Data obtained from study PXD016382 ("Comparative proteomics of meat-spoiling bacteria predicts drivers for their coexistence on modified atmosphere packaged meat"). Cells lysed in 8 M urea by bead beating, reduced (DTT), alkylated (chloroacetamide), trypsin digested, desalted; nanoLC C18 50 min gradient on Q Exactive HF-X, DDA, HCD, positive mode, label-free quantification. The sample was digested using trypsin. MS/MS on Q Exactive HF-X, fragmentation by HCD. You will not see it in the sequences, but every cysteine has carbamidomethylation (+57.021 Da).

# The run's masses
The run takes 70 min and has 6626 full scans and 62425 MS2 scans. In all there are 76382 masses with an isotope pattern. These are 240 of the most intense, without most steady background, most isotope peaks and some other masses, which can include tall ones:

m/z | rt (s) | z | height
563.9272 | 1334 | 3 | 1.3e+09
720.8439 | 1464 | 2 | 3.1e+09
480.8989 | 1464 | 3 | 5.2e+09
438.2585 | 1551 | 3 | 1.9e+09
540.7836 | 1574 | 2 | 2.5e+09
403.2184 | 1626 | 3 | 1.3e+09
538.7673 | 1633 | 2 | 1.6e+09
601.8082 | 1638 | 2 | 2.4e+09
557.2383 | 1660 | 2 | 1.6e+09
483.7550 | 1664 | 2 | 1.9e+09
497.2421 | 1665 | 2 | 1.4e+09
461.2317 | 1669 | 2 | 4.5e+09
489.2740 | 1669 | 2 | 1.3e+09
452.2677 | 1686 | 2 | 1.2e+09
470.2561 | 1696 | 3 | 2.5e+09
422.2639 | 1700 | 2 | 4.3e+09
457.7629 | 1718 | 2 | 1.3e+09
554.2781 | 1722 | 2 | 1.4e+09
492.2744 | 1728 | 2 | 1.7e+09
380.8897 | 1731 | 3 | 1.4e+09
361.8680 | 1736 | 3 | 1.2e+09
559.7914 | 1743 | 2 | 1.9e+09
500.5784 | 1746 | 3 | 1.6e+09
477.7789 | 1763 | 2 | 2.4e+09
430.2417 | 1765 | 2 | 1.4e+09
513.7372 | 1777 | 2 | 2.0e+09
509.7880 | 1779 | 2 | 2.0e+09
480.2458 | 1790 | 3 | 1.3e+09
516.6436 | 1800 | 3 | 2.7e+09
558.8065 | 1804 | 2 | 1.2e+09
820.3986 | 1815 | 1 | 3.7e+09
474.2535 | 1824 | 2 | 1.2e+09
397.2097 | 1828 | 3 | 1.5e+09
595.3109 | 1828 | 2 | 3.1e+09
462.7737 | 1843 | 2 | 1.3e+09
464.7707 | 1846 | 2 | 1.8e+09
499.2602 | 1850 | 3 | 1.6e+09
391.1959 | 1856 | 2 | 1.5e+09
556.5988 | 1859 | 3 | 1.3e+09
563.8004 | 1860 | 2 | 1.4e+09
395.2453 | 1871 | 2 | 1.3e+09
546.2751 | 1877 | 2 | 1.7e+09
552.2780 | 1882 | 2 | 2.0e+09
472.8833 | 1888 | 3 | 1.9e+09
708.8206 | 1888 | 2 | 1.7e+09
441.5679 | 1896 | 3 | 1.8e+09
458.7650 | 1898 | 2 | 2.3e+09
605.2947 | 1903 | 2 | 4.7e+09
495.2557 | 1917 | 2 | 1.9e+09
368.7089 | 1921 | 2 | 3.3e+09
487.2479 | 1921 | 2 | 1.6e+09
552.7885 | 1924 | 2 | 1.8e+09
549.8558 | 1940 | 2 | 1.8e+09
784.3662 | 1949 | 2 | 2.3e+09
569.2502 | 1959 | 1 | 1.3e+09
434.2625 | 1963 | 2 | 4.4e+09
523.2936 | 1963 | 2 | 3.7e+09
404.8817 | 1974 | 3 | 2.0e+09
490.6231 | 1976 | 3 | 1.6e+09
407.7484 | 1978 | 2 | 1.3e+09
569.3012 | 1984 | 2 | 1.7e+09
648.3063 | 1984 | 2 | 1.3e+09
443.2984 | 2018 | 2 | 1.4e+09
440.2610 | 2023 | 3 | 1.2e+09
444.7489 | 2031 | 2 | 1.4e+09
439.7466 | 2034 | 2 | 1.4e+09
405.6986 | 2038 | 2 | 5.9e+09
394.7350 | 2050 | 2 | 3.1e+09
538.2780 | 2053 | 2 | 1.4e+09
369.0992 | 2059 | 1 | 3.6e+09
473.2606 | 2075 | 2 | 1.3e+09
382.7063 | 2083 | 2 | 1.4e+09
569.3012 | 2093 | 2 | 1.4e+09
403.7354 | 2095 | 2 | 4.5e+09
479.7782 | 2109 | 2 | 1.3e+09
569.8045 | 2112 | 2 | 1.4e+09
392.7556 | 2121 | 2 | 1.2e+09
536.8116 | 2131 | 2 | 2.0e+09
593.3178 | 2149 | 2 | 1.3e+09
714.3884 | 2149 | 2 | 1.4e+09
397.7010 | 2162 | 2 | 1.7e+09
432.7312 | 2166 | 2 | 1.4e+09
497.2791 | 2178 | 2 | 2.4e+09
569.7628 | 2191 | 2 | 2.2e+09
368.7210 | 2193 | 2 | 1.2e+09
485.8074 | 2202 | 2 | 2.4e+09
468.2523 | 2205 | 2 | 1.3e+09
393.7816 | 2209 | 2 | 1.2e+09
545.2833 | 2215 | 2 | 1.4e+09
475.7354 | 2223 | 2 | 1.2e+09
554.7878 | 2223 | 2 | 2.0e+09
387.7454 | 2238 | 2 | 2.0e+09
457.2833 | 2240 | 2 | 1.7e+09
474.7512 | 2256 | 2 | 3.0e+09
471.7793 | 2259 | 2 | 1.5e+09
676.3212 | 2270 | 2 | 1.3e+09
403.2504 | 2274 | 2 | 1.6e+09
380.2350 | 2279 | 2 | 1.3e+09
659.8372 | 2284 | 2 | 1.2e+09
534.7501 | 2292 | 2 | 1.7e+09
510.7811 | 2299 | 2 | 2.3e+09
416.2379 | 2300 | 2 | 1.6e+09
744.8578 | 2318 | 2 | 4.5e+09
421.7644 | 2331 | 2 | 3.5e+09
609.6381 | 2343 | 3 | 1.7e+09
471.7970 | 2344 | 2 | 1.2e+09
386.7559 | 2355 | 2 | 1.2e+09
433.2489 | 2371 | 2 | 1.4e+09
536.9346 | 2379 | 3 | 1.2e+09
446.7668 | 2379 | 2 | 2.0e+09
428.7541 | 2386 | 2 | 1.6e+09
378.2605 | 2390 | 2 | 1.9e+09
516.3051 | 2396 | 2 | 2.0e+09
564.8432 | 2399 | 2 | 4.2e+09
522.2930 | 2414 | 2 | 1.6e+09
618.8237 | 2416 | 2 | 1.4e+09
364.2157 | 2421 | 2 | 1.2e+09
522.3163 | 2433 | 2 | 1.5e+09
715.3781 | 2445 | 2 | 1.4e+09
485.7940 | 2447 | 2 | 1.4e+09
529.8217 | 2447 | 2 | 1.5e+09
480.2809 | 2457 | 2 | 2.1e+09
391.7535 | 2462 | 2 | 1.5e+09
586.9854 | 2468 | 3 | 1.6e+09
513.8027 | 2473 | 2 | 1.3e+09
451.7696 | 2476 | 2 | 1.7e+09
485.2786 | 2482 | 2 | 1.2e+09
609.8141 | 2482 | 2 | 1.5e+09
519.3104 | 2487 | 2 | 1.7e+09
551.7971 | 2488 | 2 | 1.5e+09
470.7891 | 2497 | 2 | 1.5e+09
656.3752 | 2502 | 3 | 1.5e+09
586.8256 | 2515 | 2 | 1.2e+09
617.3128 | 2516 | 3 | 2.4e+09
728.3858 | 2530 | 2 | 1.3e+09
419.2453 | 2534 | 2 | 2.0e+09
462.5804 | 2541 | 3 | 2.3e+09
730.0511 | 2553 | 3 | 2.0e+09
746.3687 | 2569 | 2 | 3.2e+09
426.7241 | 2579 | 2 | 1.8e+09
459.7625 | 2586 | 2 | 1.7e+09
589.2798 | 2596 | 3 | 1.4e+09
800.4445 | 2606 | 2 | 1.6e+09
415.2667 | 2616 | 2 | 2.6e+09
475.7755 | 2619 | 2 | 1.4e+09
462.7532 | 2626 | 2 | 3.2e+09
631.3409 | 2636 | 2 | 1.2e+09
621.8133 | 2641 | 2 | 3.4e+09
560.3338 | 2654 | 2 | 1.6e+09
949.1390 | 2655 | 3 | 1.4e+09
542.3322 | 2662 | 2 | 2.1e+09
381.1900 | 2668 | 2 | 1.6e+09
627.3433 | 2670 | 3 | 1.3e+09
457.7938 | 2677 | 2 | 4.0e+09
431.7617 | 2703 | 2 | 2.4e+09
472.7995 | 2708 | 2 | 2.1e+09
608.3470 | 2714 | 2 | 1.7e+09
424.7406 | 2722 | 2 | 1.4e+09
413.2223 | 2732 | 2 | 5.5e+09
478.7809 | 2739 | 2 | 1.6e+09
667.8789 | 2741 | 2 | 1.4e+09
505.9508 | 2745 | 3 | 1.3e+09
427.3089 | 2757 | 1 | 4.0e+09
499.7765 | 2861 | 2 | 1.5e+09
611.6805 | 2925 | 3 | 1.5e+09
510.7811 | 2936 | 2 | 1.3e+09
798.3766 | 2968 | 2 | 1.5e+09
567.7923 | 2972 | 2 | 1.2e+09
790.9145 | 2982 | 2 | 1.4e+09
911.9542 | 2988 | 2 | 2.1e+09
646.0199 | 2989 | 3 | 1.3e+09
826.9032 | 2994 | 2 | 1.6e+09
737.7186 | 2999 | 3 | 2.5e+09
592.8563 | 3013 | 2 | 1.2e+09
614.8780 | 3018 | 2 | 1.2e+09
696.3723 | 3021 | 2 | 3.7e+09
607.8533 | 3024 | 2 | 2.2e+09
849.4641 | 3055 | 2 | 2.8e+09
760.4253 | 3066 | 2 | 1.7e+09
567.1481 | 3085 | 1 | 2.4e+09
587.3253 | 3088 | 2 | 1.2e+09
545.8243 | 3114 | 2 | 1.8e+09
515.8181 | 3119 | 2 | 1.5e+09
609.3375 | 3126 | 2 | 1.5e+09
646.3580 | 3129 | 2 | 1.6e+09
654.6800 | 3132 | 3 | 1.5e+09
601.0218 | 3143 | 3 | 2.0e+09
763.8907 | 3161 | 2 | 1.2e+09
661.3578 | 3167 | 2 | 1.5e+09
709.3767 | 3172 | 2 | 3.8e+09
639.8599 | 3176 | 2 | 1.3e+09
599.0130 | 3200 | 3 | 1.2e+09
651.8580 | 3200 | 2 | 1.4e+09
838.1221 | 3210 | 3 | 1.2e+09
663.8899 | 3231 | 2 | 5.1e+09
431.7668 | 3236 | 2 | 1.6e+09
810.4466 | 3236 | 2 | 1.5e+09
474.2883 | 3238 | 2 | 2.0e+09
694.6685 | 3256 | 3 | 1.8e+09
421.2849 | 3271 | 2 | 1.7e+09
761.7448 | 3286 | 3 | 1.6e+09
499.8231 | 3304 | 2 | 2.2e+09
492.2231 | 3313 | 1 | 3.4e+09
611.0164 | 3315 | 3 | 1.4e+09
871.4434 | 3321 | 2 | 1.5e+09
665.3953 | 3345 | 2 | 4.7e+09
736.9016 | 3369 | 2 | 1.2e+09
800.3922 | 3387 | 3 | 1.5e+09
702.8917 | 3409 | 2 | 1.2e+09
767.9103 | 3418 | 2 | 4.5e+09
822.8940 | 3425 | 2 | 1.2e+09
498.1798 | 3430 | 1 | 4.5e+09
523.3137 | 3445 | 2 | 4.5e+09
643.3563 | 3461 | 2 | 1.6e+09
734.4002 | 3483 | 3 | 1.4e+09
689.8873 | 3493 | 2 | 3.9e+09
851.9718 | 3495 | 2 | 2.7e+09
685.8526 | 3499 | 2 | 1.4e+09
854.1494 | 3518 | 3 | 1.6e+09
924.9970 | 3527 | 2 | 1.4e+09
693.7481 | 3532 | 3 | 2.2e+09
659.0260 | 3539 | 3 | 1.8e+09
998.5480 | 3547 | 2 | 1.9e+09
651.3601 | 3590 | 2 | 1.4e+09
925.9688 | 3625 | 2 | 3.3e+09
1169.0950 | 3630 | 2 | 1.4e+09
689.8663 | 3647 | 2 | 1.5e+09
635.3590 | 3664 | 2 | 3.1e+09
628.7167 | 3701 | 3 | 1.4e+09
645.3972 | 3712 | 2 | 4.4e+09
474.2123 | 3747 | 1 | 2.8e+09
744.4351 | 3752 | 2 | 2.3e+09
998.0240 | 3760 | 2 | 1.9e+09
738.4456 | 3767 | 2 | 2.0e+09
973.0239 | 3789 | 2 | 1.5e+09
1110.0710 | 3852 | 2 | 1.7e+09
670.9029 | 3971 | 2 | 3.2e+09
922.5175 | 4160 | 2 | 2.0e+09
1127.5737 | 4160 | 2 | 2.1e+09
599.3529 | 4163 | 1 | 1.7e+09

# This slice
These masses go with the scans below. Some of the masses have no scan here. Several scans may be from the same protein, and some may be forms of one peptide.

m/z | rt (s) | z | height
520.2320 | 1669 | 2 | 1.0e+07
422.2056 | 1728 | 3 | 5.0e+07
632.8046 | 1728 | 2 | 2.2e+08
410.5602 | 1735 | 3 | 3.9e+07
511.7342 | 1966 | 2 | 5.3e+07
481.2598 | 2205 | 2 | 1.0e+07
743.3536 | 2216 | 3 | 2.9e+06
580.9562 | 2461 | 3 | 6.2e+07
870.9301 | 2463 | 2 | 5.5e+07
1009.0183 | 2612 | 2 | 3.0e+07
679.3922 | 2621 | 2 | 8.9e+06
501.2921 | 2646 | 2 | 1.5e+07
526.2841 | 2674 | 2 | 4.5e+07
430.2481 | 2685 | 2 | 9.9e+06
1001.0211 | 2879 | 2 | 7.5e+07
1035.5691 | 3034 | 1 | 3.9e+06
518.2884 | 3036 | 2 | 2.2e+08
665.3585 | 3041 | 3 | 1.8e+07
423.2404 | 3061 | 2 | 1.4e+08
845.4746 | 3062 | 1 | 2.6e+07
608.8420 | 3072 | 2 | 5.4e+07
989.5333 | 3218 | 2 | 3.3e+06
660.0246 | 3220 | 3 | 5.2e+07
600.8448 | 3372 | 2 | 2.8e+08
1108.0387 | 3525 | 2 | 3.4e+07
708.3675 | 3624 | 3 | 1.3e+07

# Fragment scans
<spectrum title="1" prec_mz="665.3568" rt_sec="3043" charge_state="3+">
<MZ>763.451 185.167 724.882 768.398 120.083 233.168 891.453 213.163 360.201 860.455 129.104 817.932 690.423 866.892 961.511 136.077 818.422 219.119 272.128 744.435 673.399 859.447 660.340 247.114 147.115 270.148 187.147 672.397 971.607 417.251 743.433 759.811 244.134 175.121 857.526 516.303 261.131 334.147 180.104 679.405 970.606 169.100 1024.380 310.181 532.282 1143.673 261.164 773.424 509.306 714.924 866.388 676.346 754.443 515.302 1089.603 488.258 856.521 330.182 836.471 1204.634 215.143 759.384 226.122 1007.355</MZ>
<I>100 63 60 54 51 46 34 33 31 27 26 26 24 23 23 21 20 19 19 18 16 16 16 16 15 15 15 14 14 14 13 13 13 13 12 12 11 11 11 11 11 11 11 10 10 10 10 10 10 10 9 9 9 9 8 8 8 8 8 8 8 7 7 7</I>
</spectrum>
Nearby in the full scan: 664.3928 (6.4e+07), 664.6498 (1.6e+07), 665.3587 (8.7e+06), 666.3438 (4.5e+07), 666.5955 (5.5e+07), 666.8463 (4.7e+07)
Peak identities: 120.08 (F immonium) | 175.12 (y_1) | 185.17 (a_2) | 213.16 (b_2) | 219.12 (internal M[Oxidation]V-CO) | 244.13 (internal DK) | 247.11 (internal M[Oxidation]V) | 261.13 (internal LM[Oxidation]) | 334.15 (internal M[Oxidation]VS) | 360.20 (b_3) | 417.25 (y_3) | 488.26 (internal PFDK) | 532.28 (y_4) | 660.34 (y_5) | 724.88 (y_12 2+) | 768.40 (y_13 2+) | 773.42 (y_6) | 817.93 (y_14 2+) | 859.45 (y_15-CH4SO 2+) | 860.46 (y_7) | 891.45 (y_15 2+) | 961.51 (y_8) | 1089.60 (y_9) | 1204.63 (y_10)
Peptide call: VLM[Oxidation]VSPFDKTSLQDIER
Confidence: firm, 99%
From: Ribosome-recycling factor (frr, A0AAW9K1A7)

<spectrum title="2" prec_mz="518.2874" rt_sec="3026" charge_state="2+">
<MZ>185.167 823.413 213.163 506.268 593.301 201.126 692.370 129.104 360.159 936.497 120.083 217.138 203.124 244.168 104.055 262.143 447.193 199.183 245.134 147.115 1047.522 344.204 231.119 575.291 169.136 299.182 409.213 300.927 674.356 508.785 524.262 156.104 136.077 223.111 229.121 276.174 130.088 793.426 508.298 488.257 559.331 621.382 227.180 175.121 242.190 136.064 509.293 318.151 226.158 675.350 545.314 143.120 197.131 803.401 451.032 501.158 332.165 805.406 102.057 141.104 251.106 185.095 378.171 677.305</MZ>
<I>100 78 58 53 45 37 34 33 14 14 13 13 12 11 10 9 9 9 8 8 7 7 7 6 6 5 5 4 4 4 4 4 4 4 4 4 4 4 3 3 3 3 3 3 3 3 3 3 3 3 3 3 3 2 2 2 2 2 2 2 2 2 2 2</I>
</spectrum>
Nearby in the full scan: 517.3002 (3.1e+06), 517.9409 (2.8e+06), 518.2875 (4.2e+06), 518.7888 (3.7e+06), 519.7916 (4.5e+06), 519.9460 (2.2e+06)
Peak identities: 104.06 (M immonium) | 120.08 (F immonium) | 129.10 (y_1-H2O) | 130.09 (y_1-NH3) | 147.12 (y_1) | 185.10 (internal SP) | 185.17 (a_2) | 203.12 (internal MV-CO) | 213.16 (b_2) | 217.14 (internal LM-CO) | 231.12 (internal MV) | 245.13 (internal LM) | 262.14 (y_2) | 318.15 (internal MVS) | 332.17 (internal SPF) | 344.20 (b_3) | 360.16 (internal PFD) | 409.21 (y_3) | 447.19 (internal SPFD) | 488.26 (y_4-H2O) | 506.27 (y_4) | 575.29 (y_5-H2O) | 593.30 (y_5) | 674.36 (y_6-H2O) | 675.35 (y_6-NH3) | 692.37 (y_6) | 805.41 (y_7-H2O) | 823.41 (y_7) | 936.50 (y_8)
Peptide call: VLMVSPFDK
Confidence: firm, 99%
From: Ribosome-recycling factor (frr, A0AAW9K1A7)

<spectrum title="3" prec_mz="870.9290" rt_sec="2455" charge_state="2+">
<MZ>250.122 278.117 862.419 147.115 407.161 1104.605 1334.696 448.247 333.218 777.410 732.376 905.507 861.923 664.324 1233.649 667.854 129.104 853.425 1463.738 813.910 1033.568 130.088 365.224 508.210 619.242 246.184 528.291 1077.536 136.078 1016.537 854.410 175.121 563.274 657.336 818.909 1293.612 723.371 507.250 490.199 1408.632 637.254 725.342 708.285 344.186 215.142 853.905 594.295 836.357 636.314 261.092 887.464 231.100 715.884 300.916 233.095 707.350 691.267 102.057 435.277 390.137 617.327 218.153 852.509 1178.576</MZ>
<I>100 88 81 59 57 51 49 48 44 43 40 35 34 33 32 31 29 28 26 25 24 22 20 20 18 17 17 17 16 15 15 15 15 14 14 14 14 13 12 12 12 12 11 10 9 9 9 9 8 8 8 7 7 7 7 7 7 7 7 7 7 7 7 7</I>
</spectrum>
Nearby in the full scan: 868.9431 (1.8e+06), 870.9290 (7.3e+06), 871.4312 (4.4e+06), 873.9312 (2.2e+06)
Peak identities: 102.06 (E immonium) | 129.10 (y_1-H2O) | 130.09 (y_1-NH3) | 136.08 (Y immonium) | 147.12 (y_1) | 215.14 (internal LT) | 231.10 (internal ET) | 246.18 (y_2) | 250.12 (a_2) | 261.09 (b_2-NH3) | 278.12 (b_2) | 333.22 (y_3) | 390.14 (b_3-NH3) | 407.16 (b_3) | 448.25 (y_4) | 490.20 (b_4-H2O) | 508.21 (b_4) | 563.27 (y_5) | 617.33 (y_11 2+) | 619.24 (b_5-H2O) | 637.25 (b_5) | 664.32 (y_6) | 667.85 (y_12 2+) | 691.27 (b_6-NH3) | 723.37 (y_13-H2O 2+) | 732.38 (y_13 2+) | 777.41 (y_7) | 813.91 (y_14 2+) | 836.36 (b_7) | 861.92 (precursor-H2O 2+) | 862.42 (precursor-NH3 2+) | 905.51 (y_8) | 1016.54 (y_9-NH3) | 1033.57 (y_9) | 1077.54 (b_9) | 1104.61 (y_10) | 1178.58 (b_10) | 1233.65 (y_11) | 1293.61 (b_11) | 1334.70 (y_12) | 1408.63 (b_12) | 1463.74 (y_13)
Peptide call: NYETEAQKLTDDSVK
Confidence: firm, 99%
From: Ribosome-recycling factor (frr, A0AAW9K1A7)

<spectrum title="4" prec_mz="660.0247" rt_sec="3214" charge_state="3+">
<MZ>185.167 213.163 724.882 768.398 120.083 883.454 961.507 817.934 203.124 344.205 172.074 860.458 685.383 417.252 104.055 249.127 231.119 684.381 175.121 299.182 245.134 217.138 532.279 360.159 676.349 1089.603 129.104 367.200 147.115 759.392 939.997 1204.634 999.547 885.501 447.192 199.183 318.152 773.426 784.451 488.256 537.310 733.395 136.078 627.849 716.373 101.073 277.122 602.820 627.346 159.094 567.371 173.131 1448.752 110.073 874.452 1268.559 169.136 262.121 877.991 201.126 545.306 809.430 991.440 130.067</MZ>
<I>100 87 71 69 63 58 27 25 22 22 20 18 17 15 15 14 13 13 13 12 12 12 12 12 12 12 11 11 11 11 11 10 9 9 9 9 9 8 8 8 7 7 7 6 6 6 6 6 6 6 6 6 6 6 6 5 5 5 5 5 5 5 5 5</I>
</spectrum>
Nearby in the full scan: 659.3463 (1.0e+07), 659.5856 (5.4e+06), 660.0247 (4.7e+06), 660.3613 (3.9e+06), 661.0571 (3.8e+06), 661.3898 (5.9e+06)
Against scan 1, the neutral mass is about 16.00 Da lighter. Recurring here: scan 1's y_6, y_7, y_8, y_9, y_10, y_12 2+, y_13 2+ and y_14 2+. Moved by the same mass, divided by the ion's charge: that scan's b_3 to 344.21, y_15 2+ to 883.45.
Peak identities: 101.07 (Q immonium) | 104.06 (M immonium) | 120.08 (F immonium) | 173.13 (internal SL-CO) | 175.12 (y_1) | 185.17 (a_2) | 201.13 (internal SL) | 203.12 (internal MV-CO) | 213.16 (b_2) | 217.14 (internal LM-CO) | 231.12 (internal MV) | 245.13 (internal LM) | 318.15 (internal MVS) | 344.21 (b_3) | 360.16 (internal PFD) | 417.25 (y_3) | 447.19 (internal SPFD) | 488.26 (internal PFDK) | 532.28 (y_4) | 545.31 (y_9 2+) | 602.82 (y_10 2+) | 676.35 (y_11 2+) | 716.37 (y_12-NH3 2+) | 724.88 (y_12 2+) | 759.39 (y_13-H2O 2+) | 768.40 (y_13 2+) | 773.43 (y_6) | 817.93 (y_14 2+) | 860.46 (y_7) | 874.45 (y_15-H2O 2+) | 883.45 (y_15 2+) | 940.00 (y_16 2+) | 961.51 (y_8) | 999.55 (b_9-H2O) | 1089.60 (y_9) | 1204.63 (y_10) | 1448.75 (y_12)
Peptide call: VLMVSPFDKTSLQDIER
Confidence: firm, 99%
From: Ribosome-recycling factor (frr, A0AAW9K1A7)

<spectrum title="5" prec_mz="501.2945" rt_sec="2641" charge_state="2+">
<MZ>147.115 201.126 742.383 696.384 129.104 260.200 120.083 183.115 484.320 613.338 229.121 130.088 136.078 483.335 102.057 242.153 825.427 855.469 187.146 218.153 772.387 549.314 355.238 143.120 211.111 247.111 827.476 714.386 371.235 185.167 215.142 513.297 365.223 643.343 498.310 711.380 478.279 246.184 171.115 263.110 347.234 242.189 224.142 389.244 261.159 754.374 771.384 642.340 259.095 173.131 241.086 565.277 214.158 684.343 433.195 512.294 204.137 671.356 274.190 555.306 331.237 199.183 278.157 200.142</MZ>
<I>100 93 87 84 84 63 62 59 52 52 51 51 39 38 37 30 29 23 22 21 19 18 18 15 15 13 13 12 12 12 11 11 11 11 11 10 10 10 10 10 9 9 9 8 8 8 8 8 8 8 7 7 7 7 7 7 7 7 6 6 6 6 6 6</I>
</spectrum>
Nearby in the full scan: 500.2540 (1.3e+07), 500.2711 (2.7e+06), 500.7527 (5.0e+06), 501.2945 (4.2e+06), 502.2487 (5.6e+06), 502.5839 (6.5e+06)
Peak identities: 102.06 (E immonium) | 129.10 (y_1-H2O) | 130.09 (y_1-NH3) | 147.12 (y_1) | 242.19 (y_2-H2O) | 260.20 (y_2) | 371.24 (y_3-H2O) | 389.24 (y_3) | 498.31 (b_4) | 613.34 (b_5) | 714.39 (a_6) | 742.38 (b_6) | 827.48 (a_7) | 855.47 (b_7)
Peptide call: RDLIDELK
Confidence: good, 95%
From: Ribosome-recycling factor (frr, A0AAW9K1A7)

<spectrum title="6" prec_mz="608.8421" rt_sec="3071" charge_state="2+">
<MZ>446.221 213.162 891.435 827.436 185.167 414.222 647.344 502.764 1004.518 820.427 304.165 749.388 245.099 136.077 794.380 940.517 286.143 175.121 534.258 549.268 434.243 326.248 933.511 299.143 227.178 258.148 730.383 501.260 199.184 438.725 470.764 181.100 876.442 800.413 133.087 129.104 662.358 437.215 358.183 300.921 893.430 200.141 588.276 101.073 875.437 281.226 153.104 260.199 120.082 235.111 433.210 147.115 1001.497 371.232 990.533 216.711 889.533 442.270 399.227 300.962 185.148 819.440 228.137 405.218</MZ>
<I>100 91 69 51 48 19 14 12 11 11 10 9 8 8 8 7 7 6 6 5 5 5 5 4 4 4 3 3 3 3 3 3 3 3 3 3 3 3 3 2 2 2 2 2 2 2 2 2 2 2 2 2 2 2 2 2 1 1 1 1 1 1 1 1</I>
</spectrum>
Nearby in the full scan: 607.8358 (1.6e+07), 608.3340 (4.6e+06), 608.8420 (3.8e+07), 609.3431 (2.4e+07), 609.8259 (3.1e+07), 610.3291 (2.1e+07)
Peak identities: 175.12 (y_1) | 185.17 (a_2) | 213.16 (b_2) | 245.10 (internal PM[Oxidation]) | 304.17 (y_2) | 326.25 (b_3) | 358.18 (internal IPM[Oxidation]) | 414.22 (y_7-CH4SO 2+) | 433.21 (y_3) | 437.22 (y_7-H2O 2+) | 446.22 (y_7 2+) | 470.76 (y_8-CH4SO 2+) | 502.76 (y_8 2+) | 534.26 (y_4) | 588.28 (internal PM[Oxidation]LTE) | 647.34 (y_5) | 730.38 (y_6-CH4SO) | 794.38 (y_6) | 827.44 (y_7-CH4SO) | 891.44 (y_7) | 940.52 (y_8-CH4SO) | 1004.52 (y_8)
Peptide call: LVIPM[Oxidation]LTEER
Confidence: firm, 99%
From: Ribosome-recycling factor (frr, A0AAW9K1A7)

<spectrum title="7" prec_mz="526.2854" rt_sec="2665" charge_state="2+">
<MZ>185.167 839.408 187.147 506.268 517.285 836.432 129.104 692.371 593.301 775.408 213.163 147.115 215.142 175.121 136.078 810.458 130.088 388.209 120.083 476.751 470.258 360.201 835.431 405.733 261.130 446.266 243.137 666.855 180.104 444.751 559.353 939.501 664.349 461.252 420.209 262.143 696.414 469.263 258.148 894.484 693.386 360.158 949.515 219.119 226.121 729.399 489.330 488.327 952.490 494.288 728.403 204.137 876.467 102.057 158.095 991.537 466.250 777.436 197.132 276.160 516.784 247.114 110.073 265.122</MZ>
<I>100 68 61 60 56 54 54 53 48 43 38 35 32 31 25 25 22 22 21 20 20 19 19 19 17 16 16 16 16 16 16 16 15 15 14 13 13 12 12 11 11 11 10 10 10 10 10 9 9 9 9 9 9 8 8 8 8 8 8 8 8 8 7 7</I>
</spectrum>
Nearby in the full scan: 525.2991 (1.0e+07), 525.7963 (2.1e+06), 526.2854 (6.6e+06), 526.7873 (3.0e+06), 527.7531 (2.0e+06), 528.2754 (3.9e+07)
Relative to scan 2, this peptide measures about 16.00 Da heavier. Shared peaks include that scan's b_2, y_1, y_2, y_4, y_5 and y_6. Shifted by that mass: scan 2's b_3 to 360.20, y_7 to 839.41, y_8 to 952.49.
Peak identities: 120.08 (F immonium) | 129.10 (y_1-H2O) | 130.09 (y_1-NH3) | 147.12 (y_1) | 185.17 (a_2) | 213.16 (b_2) | 262.14 (y_2) | 360.16 (internal PFD) | 360.20 (b_3) | 388.21 (y_7-CH4SO 2+) | 420.21 (y_7 2+) | 444.75 (y_8-CH4SO 2+) | 476.75 (y_8 2+) | 494.29 (precursor-CH4SO 2+) | 506.27 (y_4) | 517.29 (precursor-H2O 2+) | 593.30 (y_5) | 692.37 (y_6) | 775.41 (y_7-CH4SO) | 839.41 (y_7) | 952.49 (y_8)
Peptide call: VLM[Oxidation]VSPFDK
Confidence: firm, 99%
From: Ribosome-recycling factor (frr, A0AAW9K1A7)

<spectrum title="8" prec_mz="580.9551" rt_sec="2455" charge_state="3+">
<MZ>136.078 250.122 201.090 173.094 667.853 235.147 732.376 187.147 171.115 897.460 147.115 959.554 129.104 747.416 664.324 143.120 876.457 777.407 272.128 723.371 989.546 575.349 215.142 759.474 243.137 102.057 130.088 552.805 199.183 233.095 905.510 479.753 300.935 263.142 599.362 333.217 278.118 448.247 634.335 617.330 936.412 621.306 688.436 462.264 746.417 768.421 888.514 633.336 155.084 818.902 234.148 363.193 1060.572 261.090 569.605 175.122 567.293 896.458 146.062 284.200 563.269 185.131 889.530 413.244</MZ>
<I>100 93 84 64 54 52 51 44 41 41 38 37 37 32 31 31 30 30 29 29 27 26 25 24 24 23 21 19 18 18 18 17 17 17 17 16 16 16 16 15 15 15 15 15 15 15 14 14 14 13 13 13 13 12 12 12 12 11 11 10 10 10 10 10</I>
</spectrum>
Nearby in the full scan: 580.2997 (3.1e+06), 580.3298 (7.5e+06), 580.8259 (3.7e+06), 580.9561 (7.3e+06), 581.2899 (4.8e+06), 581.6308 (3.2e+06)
The same neutral mass as scan 3, at another charge and at about the same time. Recurring here: scan 3's y_4, y_5, y_6, y_7, y_8, y_11 2+, y_12 2+ and y_13 2+.
Peak identities: 102.06 (E immonium) | 129.10 (y_1-H2O) | 130.09 (y_1-NH3) | 136.08 (Y immonium) | 147.12 (y_1) | 250.12 (a_2) | 261.09 (b_2-NH3) | 278.12 (b_2) | 333.22 (y_3) | 448.25 (y_4) | 552.81 (y_10 2+) | 563.27 (y_5) | 617.33 (y_11 2+) | 664.32 (y_6) | 667.85 (y_12 2+) | 723.37 (y_13-H2O 2+) | 732.38 (y_13 2+) | 777.41 (y_7) | 905.51 (y_8)
Peptide call: NYETEAQKLTDDSVK
Confidence: firm, 99%
From: Ribosome-recycling factor (frr, A0AAW9K1A7)

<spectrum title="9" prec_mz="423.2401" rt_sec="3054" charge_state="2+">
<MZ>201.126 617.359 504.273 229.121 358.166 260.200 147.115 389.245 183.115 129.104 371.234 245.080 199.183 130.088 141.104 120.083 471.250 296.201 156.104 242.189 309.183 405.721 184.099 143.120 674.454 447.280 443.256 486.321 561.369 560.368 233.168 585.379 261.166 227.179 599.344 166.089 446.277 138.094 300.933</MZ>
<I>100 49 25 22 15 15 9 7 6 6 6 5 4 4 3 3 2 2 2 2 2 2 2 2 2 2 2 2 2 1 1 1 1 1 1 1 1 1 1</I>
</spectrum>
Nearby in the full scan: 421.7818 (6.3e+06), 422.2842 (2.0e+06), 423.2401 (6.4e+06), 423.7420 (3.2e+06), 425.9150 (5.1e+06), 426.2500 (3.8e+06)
Relative to scan 5, the neutral mass is about 156.11 Da lighter. Recurring here: scan 5's y_1, y_2 and y_3.
Peak identities: 129.10 (y_1-H2O) | 130.09 (y_1-NH3) | 147.12 (y_1) | 199.18 (internal LI-CO) | 201.13 (a_2) | 227.18 (internal LI) | 229.12 (b_2) | 242.19 (y_2-H2O) | 245.08 (internal DE) | 260.20 (y_2) | 309.18 (y_5 2+) | 358.17 (internal IDE) | 371.23 (y_3-H2O) | 389.25 (y_3) | 471.25 (internal LIDE) | 504.27 (y_4) | 599.34 (y_5-H2O) | 617.36 (y_5)
Peptide call: DLIDELK
Confidence: good, 95%
From: Ribosome-recycling factor (frr, A0AAW9K1A7)

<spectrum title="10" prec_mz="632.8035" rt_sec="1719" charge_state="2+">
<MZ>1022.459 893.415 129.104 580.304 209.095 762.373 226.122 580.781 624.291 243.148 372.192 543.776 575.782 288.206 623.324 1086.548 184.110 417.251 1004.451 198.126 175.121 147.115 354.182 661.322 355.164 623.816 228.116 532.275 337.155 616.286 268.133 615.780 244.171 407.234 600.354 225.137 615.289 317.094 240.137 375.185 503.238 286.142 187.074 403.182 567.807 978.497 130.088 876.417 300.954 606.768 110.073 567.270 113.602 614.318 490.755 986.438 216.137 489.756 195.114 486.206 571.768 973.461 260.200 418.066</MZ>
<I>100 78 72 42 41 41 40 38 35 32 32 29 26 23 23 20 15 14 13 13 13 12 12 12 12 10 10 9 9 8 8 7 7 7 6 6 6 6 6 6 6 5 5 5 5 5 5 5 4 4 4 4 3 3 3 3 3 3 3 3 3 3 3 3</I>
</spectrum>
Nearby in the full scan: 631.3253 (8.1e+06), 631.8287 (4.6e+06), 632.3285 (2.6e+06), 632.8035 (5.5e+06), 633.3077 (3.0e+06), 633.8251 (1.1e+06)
Peak identities: 175.12 (y_1) | 225.14 (b_2-H2O) | 226.12 (b_2-NH3) | 243.15 (b_2) | 288.21 (y_2) | 354.18 (b_3-H2O) | 355.16 (b_3-NH3) | 372.19 (b_3) | 417.25 (y_3) | 486.21 (b_4-NH3) | 503.24 (b_4) | 532.28 (y_4) | 567.27 (y_9-NH3 2+) | 575.78 (y_9 2+) | 624.29 (precursor-NH3 2+) | 661.32 (y_5) | 762.37 (y_6) | 893.42 (y_7) | 1004.45 (y_8-H2O) | 1022.46 (y_8)
Peptide call: NKEMTEDELR
Confidence: firm, 99%
From: Ribosome-recycling factor (frr, A0AAW9K1A7)

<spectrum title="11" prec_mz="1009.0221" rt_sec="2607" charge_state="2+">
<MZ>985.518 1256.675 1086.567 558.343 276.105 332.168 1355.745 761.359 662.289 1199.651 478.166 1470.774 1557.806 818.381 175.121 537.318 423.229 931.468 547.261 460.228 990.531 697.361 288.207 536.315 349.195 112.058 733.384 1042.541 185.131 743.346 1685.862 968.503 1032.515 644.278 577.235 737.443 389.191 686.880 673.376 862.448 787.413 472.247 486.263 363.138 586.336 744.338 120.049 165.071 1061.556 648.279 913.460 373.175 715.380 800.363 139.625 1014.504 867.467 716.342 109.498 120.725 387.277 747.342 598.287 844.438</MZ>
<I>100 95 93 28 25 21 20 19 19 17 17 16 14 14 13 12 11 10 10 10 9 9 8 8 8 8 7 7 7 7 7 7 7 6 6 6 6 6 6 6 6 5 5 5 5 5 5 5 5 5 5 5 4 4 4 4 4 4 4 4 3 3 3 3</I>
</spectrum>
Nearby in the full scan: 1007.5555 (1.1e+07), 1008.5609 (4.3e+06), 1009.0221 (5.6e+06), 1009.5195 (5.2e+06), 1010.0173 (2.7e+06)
Peak identities: 175.12 (y_1) | 185.13 (b_2) | 276.11 (internal M[Oxidation]Q) | 288.21 (y_2) | 332.17 (b_3) | 363.14 (internal M[Oxidation]QS) | 387.28 (y_3) | 389.19 (internal LM[Oxidation]Q) | 460.23 (b_4) | 478.17 (internal M[Oxidation]QSD) | 547.26 (b_5) | 558.34 (y_5) | 598.29 (b_6-CH4SO) | 644.28 (b_6-H2O) | 662.29 (b_6) | 673.38 (y_6) | 697.36 (b_7-CH4SO) | 743.35 (b_7-H2O) | 744.34 (b_7-NH3) | 761.36 (b_7) | 787.41 (y_7) | 818.38 (b_8) | 867.47 (b_9-CH4SO) | 913.46 (b_9-H2O) | 931.47 (b_9) | 985.52 (y_9) | 1014.50 (b_10-H2O) | 1032.52 (b_10) | 1086.57 (y_10) | 1199.65 (y_11) | 1256.68 (y_12) | 1355.75 (y_13) | 1470.77 (y_14) | 1557.81 (y_15) | 1685.86 (y_16)
Peptide call: ALM[Oxidation]QSDVGITPTNDGNVIR
Confidence: firm, 99%
From: Ribosome-recycling factor (frr, A0AAW9K1A7)

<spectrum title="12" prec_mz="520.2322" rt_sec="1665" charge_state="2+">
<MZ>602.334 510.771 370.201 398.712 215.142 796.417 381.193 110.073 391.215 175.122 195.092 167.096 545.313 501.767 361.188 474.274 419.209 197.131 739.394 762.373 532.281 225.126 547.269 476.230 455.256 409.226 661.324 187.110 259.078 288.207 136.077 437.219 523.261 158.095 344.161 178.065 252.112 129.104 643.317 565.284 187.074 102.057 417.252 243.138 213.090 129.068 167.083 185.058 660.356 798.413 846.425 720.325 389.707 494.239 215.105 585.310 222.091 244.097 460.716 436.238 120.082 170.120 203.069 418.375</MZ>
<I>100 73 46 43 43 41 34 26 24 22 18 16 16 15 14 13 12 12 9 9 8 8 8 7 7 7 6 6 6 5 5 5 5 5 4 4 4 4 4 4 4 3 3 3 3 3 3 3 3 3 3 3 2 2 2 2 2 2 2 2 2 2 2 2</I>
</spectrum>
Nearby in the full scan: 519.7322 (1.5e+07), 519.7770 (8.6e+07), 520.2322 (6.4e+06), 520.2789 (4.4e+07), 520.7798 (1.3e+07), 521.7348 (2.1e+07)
Peak identities: 102.06 (a_1) | 158.10 (y_1-NH3) | 175.12 (y_1) | 213.09 (b_2-CH4SO) | 259.08 (b_2-H2O) | 288.21 (y_2) | 417.25 (y_3) | 532.28 (y_4) | 643.32 (y_5-H2O) | 661.32 (y_5) | 762.37 (y_6)
Peptide call: EM[Oxidation]TEDELR with an M+1 precursor
Confidence: good, 90%
From: Ribosome-recycling factor (frr, A0AAW9K1A7)

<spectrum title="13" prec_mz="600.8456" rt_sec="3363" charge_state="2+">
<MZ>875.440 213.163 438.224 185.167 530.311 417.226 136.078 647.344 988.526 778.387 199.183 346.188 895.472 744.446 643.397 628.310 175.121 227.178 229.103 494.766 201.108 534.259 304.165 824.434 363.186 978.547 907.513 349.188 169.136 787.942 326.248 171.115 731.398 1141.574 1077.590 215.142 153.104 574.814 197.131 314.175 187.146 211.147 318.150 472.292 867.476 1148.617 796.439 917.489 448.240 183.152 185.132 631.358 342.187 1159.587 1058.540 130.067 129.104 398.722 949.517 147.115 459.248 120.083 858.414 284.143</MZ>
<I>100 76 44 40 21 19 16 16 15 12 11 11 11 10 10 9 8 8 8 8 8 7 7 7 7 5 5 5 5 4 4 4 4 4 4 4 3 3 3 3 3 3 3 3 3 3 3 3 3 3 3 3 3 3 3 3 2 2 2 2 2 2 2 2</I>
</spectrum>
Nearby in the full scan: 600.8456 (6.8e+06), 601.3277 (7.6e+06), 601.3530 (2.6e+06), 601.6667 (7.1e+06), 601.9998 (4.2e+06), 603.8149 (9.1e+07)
Relative to scan 6, this peptide measures about 15.99 Da lighter. Recurring here: that scan's b_2, b_3, y_1, y_2, y_4 and y_5. Shifted by that mass, divided by the ion's charge: that scan's y_6 to 778.39, y_7 to 875.44, y_7 2+ to 438.22, y_8 to 988.53, y_8 2+ to 494.77.
Peak identities: 175.12 (y_1) | 183.15 (internal IP-CO) | 185.17 (a_2) | 187.15 (internal LT-CO) | 197.13 (internal LT-H2O) | 201.11 (internal PM-CO) | 211.15 (internal IP) | 213.16 (b_2) | 215.14 (internal LT) | 229.10 (internal PM) | 304.17 (y_2) | 326.25 (b_3) | 342.19 (internal IPM) | 438.22 (y_7 2+) | 494.77 (y_8 2+) | 534.26 (y_4) | 647.34 (y_5) | 778.39 (y_6) | 858.41 (y_7-NH3) | 875.44 (y_7) | 988.53 (y_8)
Peptide call: LVIPMLTEER
Confidence: firm, 99%
From: Ribosome-recycling factor (frr, A0AAW9K1A7)
Further peaks fit a co-eluting peptide: GMRPWPVAYTLLAGNR, 3+, precursor 601.33. Ions: 346.19 (y_3) | 417.23 (y_4) | 530.31 (y_5) | 628.31 (b_5) | 643.40 (y_6) | 744.45 (y_7) | 824.43 (b_7) | 895.47 (b_8) | 907.51 (y_8) | 978.55 (y_9) | 1058.54 (b_9) | 1159.59 (b_10)

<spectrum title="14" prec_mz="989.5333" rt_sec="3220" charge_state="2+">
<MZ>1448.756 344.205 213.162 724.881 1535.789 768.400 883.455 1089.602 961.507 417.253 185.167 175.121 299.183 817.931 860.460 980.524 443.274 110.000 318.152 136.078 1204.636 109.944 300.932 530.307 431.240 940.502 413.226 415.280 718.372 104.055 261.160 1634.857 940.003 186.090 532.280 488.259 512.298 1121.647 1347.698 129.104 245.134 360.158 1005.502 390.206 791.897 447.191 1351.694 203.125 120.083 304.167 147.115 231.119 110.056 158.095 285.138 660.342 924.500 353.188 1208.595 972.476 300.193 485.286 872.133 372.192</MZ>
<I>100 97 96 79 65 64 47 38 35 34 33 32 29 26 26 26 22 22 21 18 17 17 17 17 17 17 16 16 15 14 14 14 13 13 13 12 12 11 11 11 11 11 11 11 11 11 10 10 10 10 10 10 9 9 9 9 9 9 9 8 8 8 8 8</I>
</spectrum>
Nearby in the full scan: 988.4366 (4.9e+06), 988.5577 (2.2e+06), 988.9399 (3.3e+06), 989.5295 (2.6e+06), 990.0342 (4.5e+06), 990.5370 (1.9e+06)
The same neutral mass as scan 4, in a different charge state and at about the same time. Recurring here: scan 4's y_9, y_10, y_12, y_12 2+, y_13 2+, y_14 2+, y_15 2+ and y_16 2+.
Peak identities: 104.06 (M immonium) | 120.08 (F immonium) | 158.10 (y_1-NH3) | 175.12 (y_1) | 185.17 (a_2) | 203.13 (internal MV-CO) | 213.16 (b_2) | 231.12 (internal MV) | 245.13 (internal LM) | 304.17 (y_2) | 318.15 (internal MVS) | 344.21 (b_3) | 360.16 (internal PFD) | 415.28 (a_4) | 417.25 (y_3) | 431.24 (internal LMVS) | 443.27 (b_4) | 447.19 (internal SPFD) | 488.26 (internal PFDK) | 512.30 (b_5-H2O) | 530.31 (b_5) | 532.28 (y_4) | 660.34 (y_5) | 724.88 (y_12 2+) | 768.40 (y_13 2+) | 817.93 (y_14 2+) | 860.46 (y_7) | 883.46 (y_15 2+) | 940.00 (y_16 2+) | 940.50 (y_16 2+ M+1) | 961.51 (y_8) | 980.52 (precursor-H2O 2+) | 1089.60 (y_9) | 1204.64 (y_10) | 1351.69 (y_11) | 1448.76 (y_12) | 1535.79 (y_13) | 1634.86 (y_14)
Peptide call: VLMVSPFDKTSLQDIER
Confidence: firm, 99%
From: Ribosome-recycling factor (frr, A0AAW9K1A7)

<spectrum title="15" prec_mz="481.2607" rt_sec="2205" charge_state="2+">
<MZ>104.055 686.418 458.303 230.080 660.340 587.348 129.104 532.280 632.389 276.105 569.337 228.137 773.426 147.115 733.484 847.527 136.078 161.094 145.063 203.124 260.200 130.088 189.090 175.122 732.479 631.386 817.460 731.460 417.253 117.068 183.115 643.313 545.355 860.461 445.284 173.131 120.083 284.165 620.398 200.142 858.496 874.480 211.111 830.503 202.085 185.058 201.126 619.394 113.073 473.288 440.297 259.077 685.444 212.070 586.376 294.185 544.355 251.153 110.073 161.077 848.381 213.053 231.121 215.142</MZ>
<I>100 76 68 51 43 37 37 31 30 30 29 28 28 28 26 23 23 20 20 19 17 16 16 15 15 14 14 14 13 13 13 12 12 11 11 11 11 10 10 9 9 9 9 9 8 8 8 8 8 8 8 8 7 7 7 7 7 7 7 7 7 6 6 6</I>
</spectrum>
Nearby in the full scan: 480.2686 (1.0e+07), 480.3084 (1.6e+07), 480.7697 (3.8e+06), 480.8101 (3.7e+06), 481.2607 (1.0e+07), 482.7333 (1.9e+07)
Relative to scan 14, the neutral mass is about 1016.55 Da lighter. Recurring here: scan 14's y_1, y_3, y_4, y_5 and y_7.
Peak identities: 161.09 (a_2) | 175.12 (y_1) | 189.09 (b_2) | 284.17 (b_3-H2O) | 417.25 (y_3) | 532.28 (y_4) | 643.31 (y_5-NH3) | 660.34 (y_5) | 773.43 (y_6) | 860.46 (y_7)
Peptide call: TSLQDIER
Confidence: good, 90%
From: Ribosome-recycling factor (frr, A0AAW9K1A7)

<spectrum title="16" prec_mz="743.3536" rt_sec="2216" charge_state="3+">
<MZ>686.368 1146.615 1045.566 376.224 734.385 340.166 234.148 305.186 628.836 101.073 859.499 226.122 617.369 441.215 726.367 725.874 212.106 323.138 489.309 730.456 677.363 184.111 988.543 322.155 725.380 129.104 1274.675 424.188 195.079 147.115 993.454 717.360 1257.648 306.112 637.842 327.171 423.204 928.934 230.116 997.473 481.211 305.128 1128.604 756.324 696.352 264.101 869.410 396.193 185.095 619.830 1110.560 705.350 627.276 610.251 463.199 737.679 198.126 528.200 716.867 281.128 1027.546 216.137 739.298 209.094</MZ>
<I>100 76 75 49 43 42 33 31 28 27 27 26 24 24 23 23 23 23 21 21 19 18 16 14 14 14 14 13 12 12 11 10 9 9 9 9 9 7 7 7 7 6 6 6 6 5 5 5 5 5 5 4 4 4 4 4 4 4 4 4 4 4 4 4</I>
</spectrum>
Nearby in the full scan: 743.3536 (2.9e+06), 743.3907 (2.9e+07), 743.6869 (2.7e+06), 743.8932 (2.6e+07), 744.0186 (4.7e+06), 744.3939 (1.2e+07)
Peak identities: 147.12 (y_1) | 226.12 (b_2-NH3) | 705.35 (y_6) | 737.68 (precursor-NH3 3+) | 928.93 (y_15 2+) | 993.45 (y_16 2+)
Peptide call: NKEMTEDELRNYETEAQK
Confidence: tentative, 60%
From: Ribosome-recycling factor (frr, A0AAW9K1A7), if the peptide is right

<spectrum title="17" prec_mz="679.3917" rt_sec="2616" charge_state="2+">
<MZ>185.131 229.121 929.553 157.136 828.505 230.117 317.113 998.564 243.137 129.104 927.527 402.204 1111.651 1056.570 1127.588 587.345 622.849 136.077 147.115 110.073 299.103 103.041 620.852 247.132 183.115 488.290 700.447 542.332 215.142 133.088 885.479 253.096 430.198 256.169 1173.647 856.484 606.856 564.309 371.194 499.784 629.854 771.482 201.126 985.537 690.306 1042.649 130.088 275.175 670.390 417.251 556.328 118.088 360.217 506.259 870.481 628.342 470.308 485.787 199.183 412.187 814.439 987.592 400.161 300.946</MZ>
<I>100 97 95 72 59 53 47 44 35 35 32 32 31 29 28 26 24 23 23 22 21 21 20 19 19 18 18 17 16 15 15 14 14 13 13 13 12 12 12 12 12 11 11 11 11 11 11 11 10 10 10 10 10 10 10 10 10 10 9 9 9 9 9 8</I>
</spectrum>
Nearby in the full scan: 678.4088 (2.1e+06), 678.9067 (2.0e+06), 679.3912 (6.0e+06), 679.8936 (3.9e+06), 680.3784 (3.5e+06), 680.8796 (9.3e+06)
Peak identities: 118.09 (y_1) | 157.14 (a_2) | 185.13 (b_2) | 229.12 (y_2-H2O) | 247.13 (y_2) | 256.17 (b_3) | 360.22 (y_3) | 371.19 (b_4) | 485.79 (y_8-NH3 2+) | 499.78 (b_9 2+) | 556.33 (b_10 2+) | 620.85 (b_11 2+) | 622.85 (y_11 2+) | 628.34 (b_6) | 670.39 (precursor-H2O 2+) | 885.48 (b_8) | 987.59 (y_8) | 998.56 (b_9) | 1111.65 (b_10) | 1173.65 (y_10)
Peptide call: IAADKEKELLEV
Confidence: firm, 99%
From: Ribosome-recycling factor (frr, A0AAW9K1A7)

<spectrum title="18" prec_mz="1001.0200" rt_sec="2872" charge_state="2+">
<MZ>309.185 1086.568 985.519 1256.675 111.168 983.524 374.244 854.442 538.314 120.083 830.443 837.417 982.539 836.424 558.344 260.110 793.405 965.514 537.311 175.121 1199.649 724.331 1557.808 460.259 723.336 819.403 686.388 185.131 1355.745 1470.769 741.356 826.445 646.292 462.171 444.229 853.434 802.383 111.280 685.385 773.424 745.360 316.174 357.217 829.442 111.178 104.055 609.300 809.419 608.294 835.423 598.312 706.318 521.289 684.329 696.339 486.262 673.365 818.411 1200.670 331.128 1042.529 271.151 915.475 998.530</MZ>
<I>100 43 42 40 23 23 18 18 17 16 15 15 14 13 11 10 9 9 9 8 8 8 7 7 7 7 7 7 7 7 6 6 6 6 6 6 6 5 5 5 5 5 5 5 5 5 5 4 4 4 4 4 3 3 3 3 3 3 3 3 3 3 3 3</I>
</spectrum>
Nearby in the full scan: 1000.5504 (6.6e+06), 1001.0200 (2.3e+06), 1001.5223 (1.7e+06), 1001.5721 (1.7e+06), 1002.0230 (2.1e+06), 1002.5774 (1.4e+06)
Against scan 11, this peptide measures about 16.00 Da lighter. Shared peaks include that scan's y_6, y_9, y_10, y_11, y_12, y_13, y_14 and y_15. Shifted by that mass: scan 11's b_4 to 444.23, b_6 to 646.29, b_7 to 745.36, b_8 to 802.38, b_9 to 915.48.
Peak identities: 104.06 (M immonium) | 175.12 (y_1) | 185.13 (b_2) | 316.17 (b_3) | 331.13 (internal QSD) | 444.23 (b_4) | 462.17 (internal MQSD) | 558.34 (y_5) | 646.29 (b_6) | 673.37 (y_6) | 745.36 (b_7) | 802.38 (b_8) | 915.48 (b_9) | 965.51 (y_18 2+) | 985.52 (y_9) | 1086.57 (y_10) | 1199.65 (y_11) | 1256.68 (y_12) | 1355.75 (y_13) | 1470.77 (y_14) | 1557.81 (y_15)
Peptide call: ALMQSDVGITPTNDGNVIR
Confidence: firm, 99%
From: Ribosome-recycling factor (frr, A0AAW9K1A7)

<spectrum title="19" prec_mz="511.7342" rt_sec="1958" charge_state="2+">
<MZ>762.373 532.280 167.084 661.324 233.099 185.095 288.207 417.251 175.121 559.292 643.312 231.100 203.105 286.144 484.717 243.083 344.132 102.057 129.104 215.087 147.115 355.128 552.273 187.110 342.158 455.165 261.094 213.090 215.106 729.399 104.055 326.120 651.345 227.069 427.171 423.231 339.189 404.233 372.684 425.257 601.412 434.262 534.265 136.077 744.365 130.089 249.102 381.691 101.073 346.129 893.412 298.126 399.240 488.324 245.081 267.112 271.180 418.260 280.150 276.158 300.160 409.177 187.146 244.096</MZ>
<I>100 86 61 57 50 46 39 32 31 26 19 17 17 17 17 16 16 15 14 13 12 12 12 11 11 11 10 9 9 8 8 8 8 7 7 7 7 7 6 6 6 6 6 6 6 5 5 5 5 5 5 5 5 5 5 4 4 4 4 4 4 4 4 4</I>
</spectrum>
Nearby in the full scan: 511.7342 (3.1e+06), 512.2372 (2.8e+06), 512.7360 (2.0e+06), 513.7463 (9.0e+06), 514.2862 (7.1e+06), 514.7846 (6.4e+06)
Against scan 10, this peptide measures about 242.14 Da lighter. The peaks in common include that scan's y_1, y_2, y_3, y_4, y_5, y_6 and y_7. Shifted by that mass: scan 10's b_4 to 261.09 (b_2 here).
Peak identities: 102.06 (a_1) | 104.06 (M immonium) | 175.12 (y_1) | 203.11 (internal TE-CO) | 213.09 (internal TE-H2O) | 227.07 (internal ED-H2O) | 231.10 (internal TE) | 233.10 (a_2) | 243.08 (b_2-H2O) | 245.08 (internal ED) | 261.09 (b_2) | 271.18 (y_2-NH3) | 288.21 (y_2) | 344.13 (b_3-H2O) | 346.13 (internal TED) | 372.68 (y_6-H2O 2+) | 381.69 (y_6 2+) | 399.24 (y_3-H2O) | 417.25 (y_3) | 532.28 (y_4) | 643.31 (y_5-H2O) | 661.32 (y_5) | 744.37 (y_6-H2O) | 762.37 (y_6) | 893.41 (y_7)
Peptide call: EMTEDELR
Confidence: firm, 99%
From: Ribosome-recycling factor (frr, A0AAW9K1A7)

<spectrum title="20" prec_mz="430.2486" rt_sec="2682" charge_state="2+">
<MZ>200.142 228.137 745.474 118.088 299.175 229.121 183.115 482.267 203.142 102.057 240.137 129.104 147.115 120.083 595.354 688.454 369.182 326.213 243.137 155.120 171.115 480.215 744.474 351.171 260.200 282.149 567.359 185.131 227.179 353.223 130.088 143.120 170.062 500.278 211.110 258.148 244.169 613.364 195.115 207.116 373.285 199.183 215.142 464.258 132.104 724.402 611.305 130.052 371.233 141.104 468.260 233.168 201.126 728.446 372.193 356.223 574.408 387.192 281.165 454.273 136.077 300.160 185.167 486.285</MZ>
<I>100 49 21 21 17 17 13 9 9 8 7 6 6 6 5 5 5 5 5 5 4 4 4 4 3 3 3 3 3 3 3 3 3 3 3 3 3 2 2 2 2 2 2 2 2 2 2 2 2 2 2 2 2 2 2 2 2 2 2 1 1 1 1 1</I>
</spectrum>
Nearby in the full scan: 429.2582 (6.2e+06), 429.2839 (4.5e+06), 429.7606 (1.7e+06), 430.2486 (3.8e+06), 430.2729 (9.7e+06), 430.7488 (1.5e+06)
Compared with scan 17, this peptide measures about 498.29 Da lighter. Shared peaks include scan 17's y_1. Shifted by that mass: that scan's b_8 to 387.19 (b_3 here), b_9 to 500.28 (b_4 here), b_10 to 613.36 (b_5 here).
Peak identities: 102.06 (a_1) | 118.09 (y_1) | 229.12 (y_2-H2O) | 240.14 (b_2-H2O) | 258.15 (b_2) | 369.18 (b_3-H2O) | 387.19 (b_3) | 482.27 (b_4-H2O) | 500.28 (b_4) | 595.35 (b_5-H2O) | 613.36 (b_5) | 724.40 (b_6-H2O)
Peptide call: EKELLEV
Confidence: firm, 98%
From: Ribosome-recycling factor (frr, A0AAW9K1A7)

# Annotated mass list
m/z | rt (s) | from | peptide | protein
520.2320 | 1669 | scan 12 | EM[Oxidation]TEDELR with an M+1 precursor | frr
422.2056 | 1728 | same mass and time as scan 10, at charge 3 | NKEMTEDELR | frr
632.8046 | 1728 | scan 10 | NKEMTEDELR | frr
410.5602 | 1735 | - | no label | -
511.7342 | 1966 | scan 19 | EMTEDELR | frr
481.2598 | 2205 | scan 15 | TSLQDIER | frr
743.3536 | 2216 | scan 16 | NKEMTEDELRNYETEAQK (uncertain) | frr, if the peptide is right
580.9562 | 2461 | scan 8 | NYETEAQKLTDDSVK | frr
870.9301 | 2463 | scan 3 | NYETEAQKLTDDSVK | frr
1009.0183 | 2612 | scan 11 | ALM[Oxidation]QSDVGITPTNDGNVIR | frr
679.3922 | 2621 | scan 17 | IAADKEKELLEV | frr
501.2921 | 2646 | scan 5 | RDLIDELK | frr
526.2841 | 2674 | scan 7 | VLM[Oxidation]VSPFDK | frr
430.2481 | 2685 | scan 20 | EKELLEV | frr
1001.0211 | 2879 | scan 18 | ALMQSDVGITPTNDGNVIR | frr
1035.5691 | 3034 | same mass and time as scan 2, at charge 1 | VLMVSPFDK | frr
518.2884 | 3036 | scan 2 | VLMVSPFDK | frr
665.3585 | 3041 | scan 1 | VLM[Oxidation]VSPFDKTSLQDIER | frr
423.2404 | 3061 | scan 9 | DLIDELK | frr
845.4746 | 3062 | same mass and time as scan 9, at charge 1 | DLIDELK | frr
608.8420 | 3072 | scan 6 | LVIPM[Oxidation]LTEER | frr
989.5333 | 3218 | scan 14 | VLMVSPFDKTSLQDIER | frr
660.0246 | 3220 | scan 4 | VLMVSPFDKTSLQDIER | frr
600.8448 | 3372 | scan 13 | LVIPMLTEER | frr
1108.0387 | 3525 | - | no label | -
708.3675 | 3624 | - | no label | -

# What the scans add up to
- Scans 1, 2, 3, 4, 5, 6, 7, 8, 9, 10, 11, 12, 13, 14, 15, 17, 18, 19 and 20: 12 peptides of Ribosome-recycling factor (frr, A0AAW9K1A7). These scans cover residues 64-109, 133-140, 145-169 and 174-185 of its 185 residues. Scan 16 may belong here too.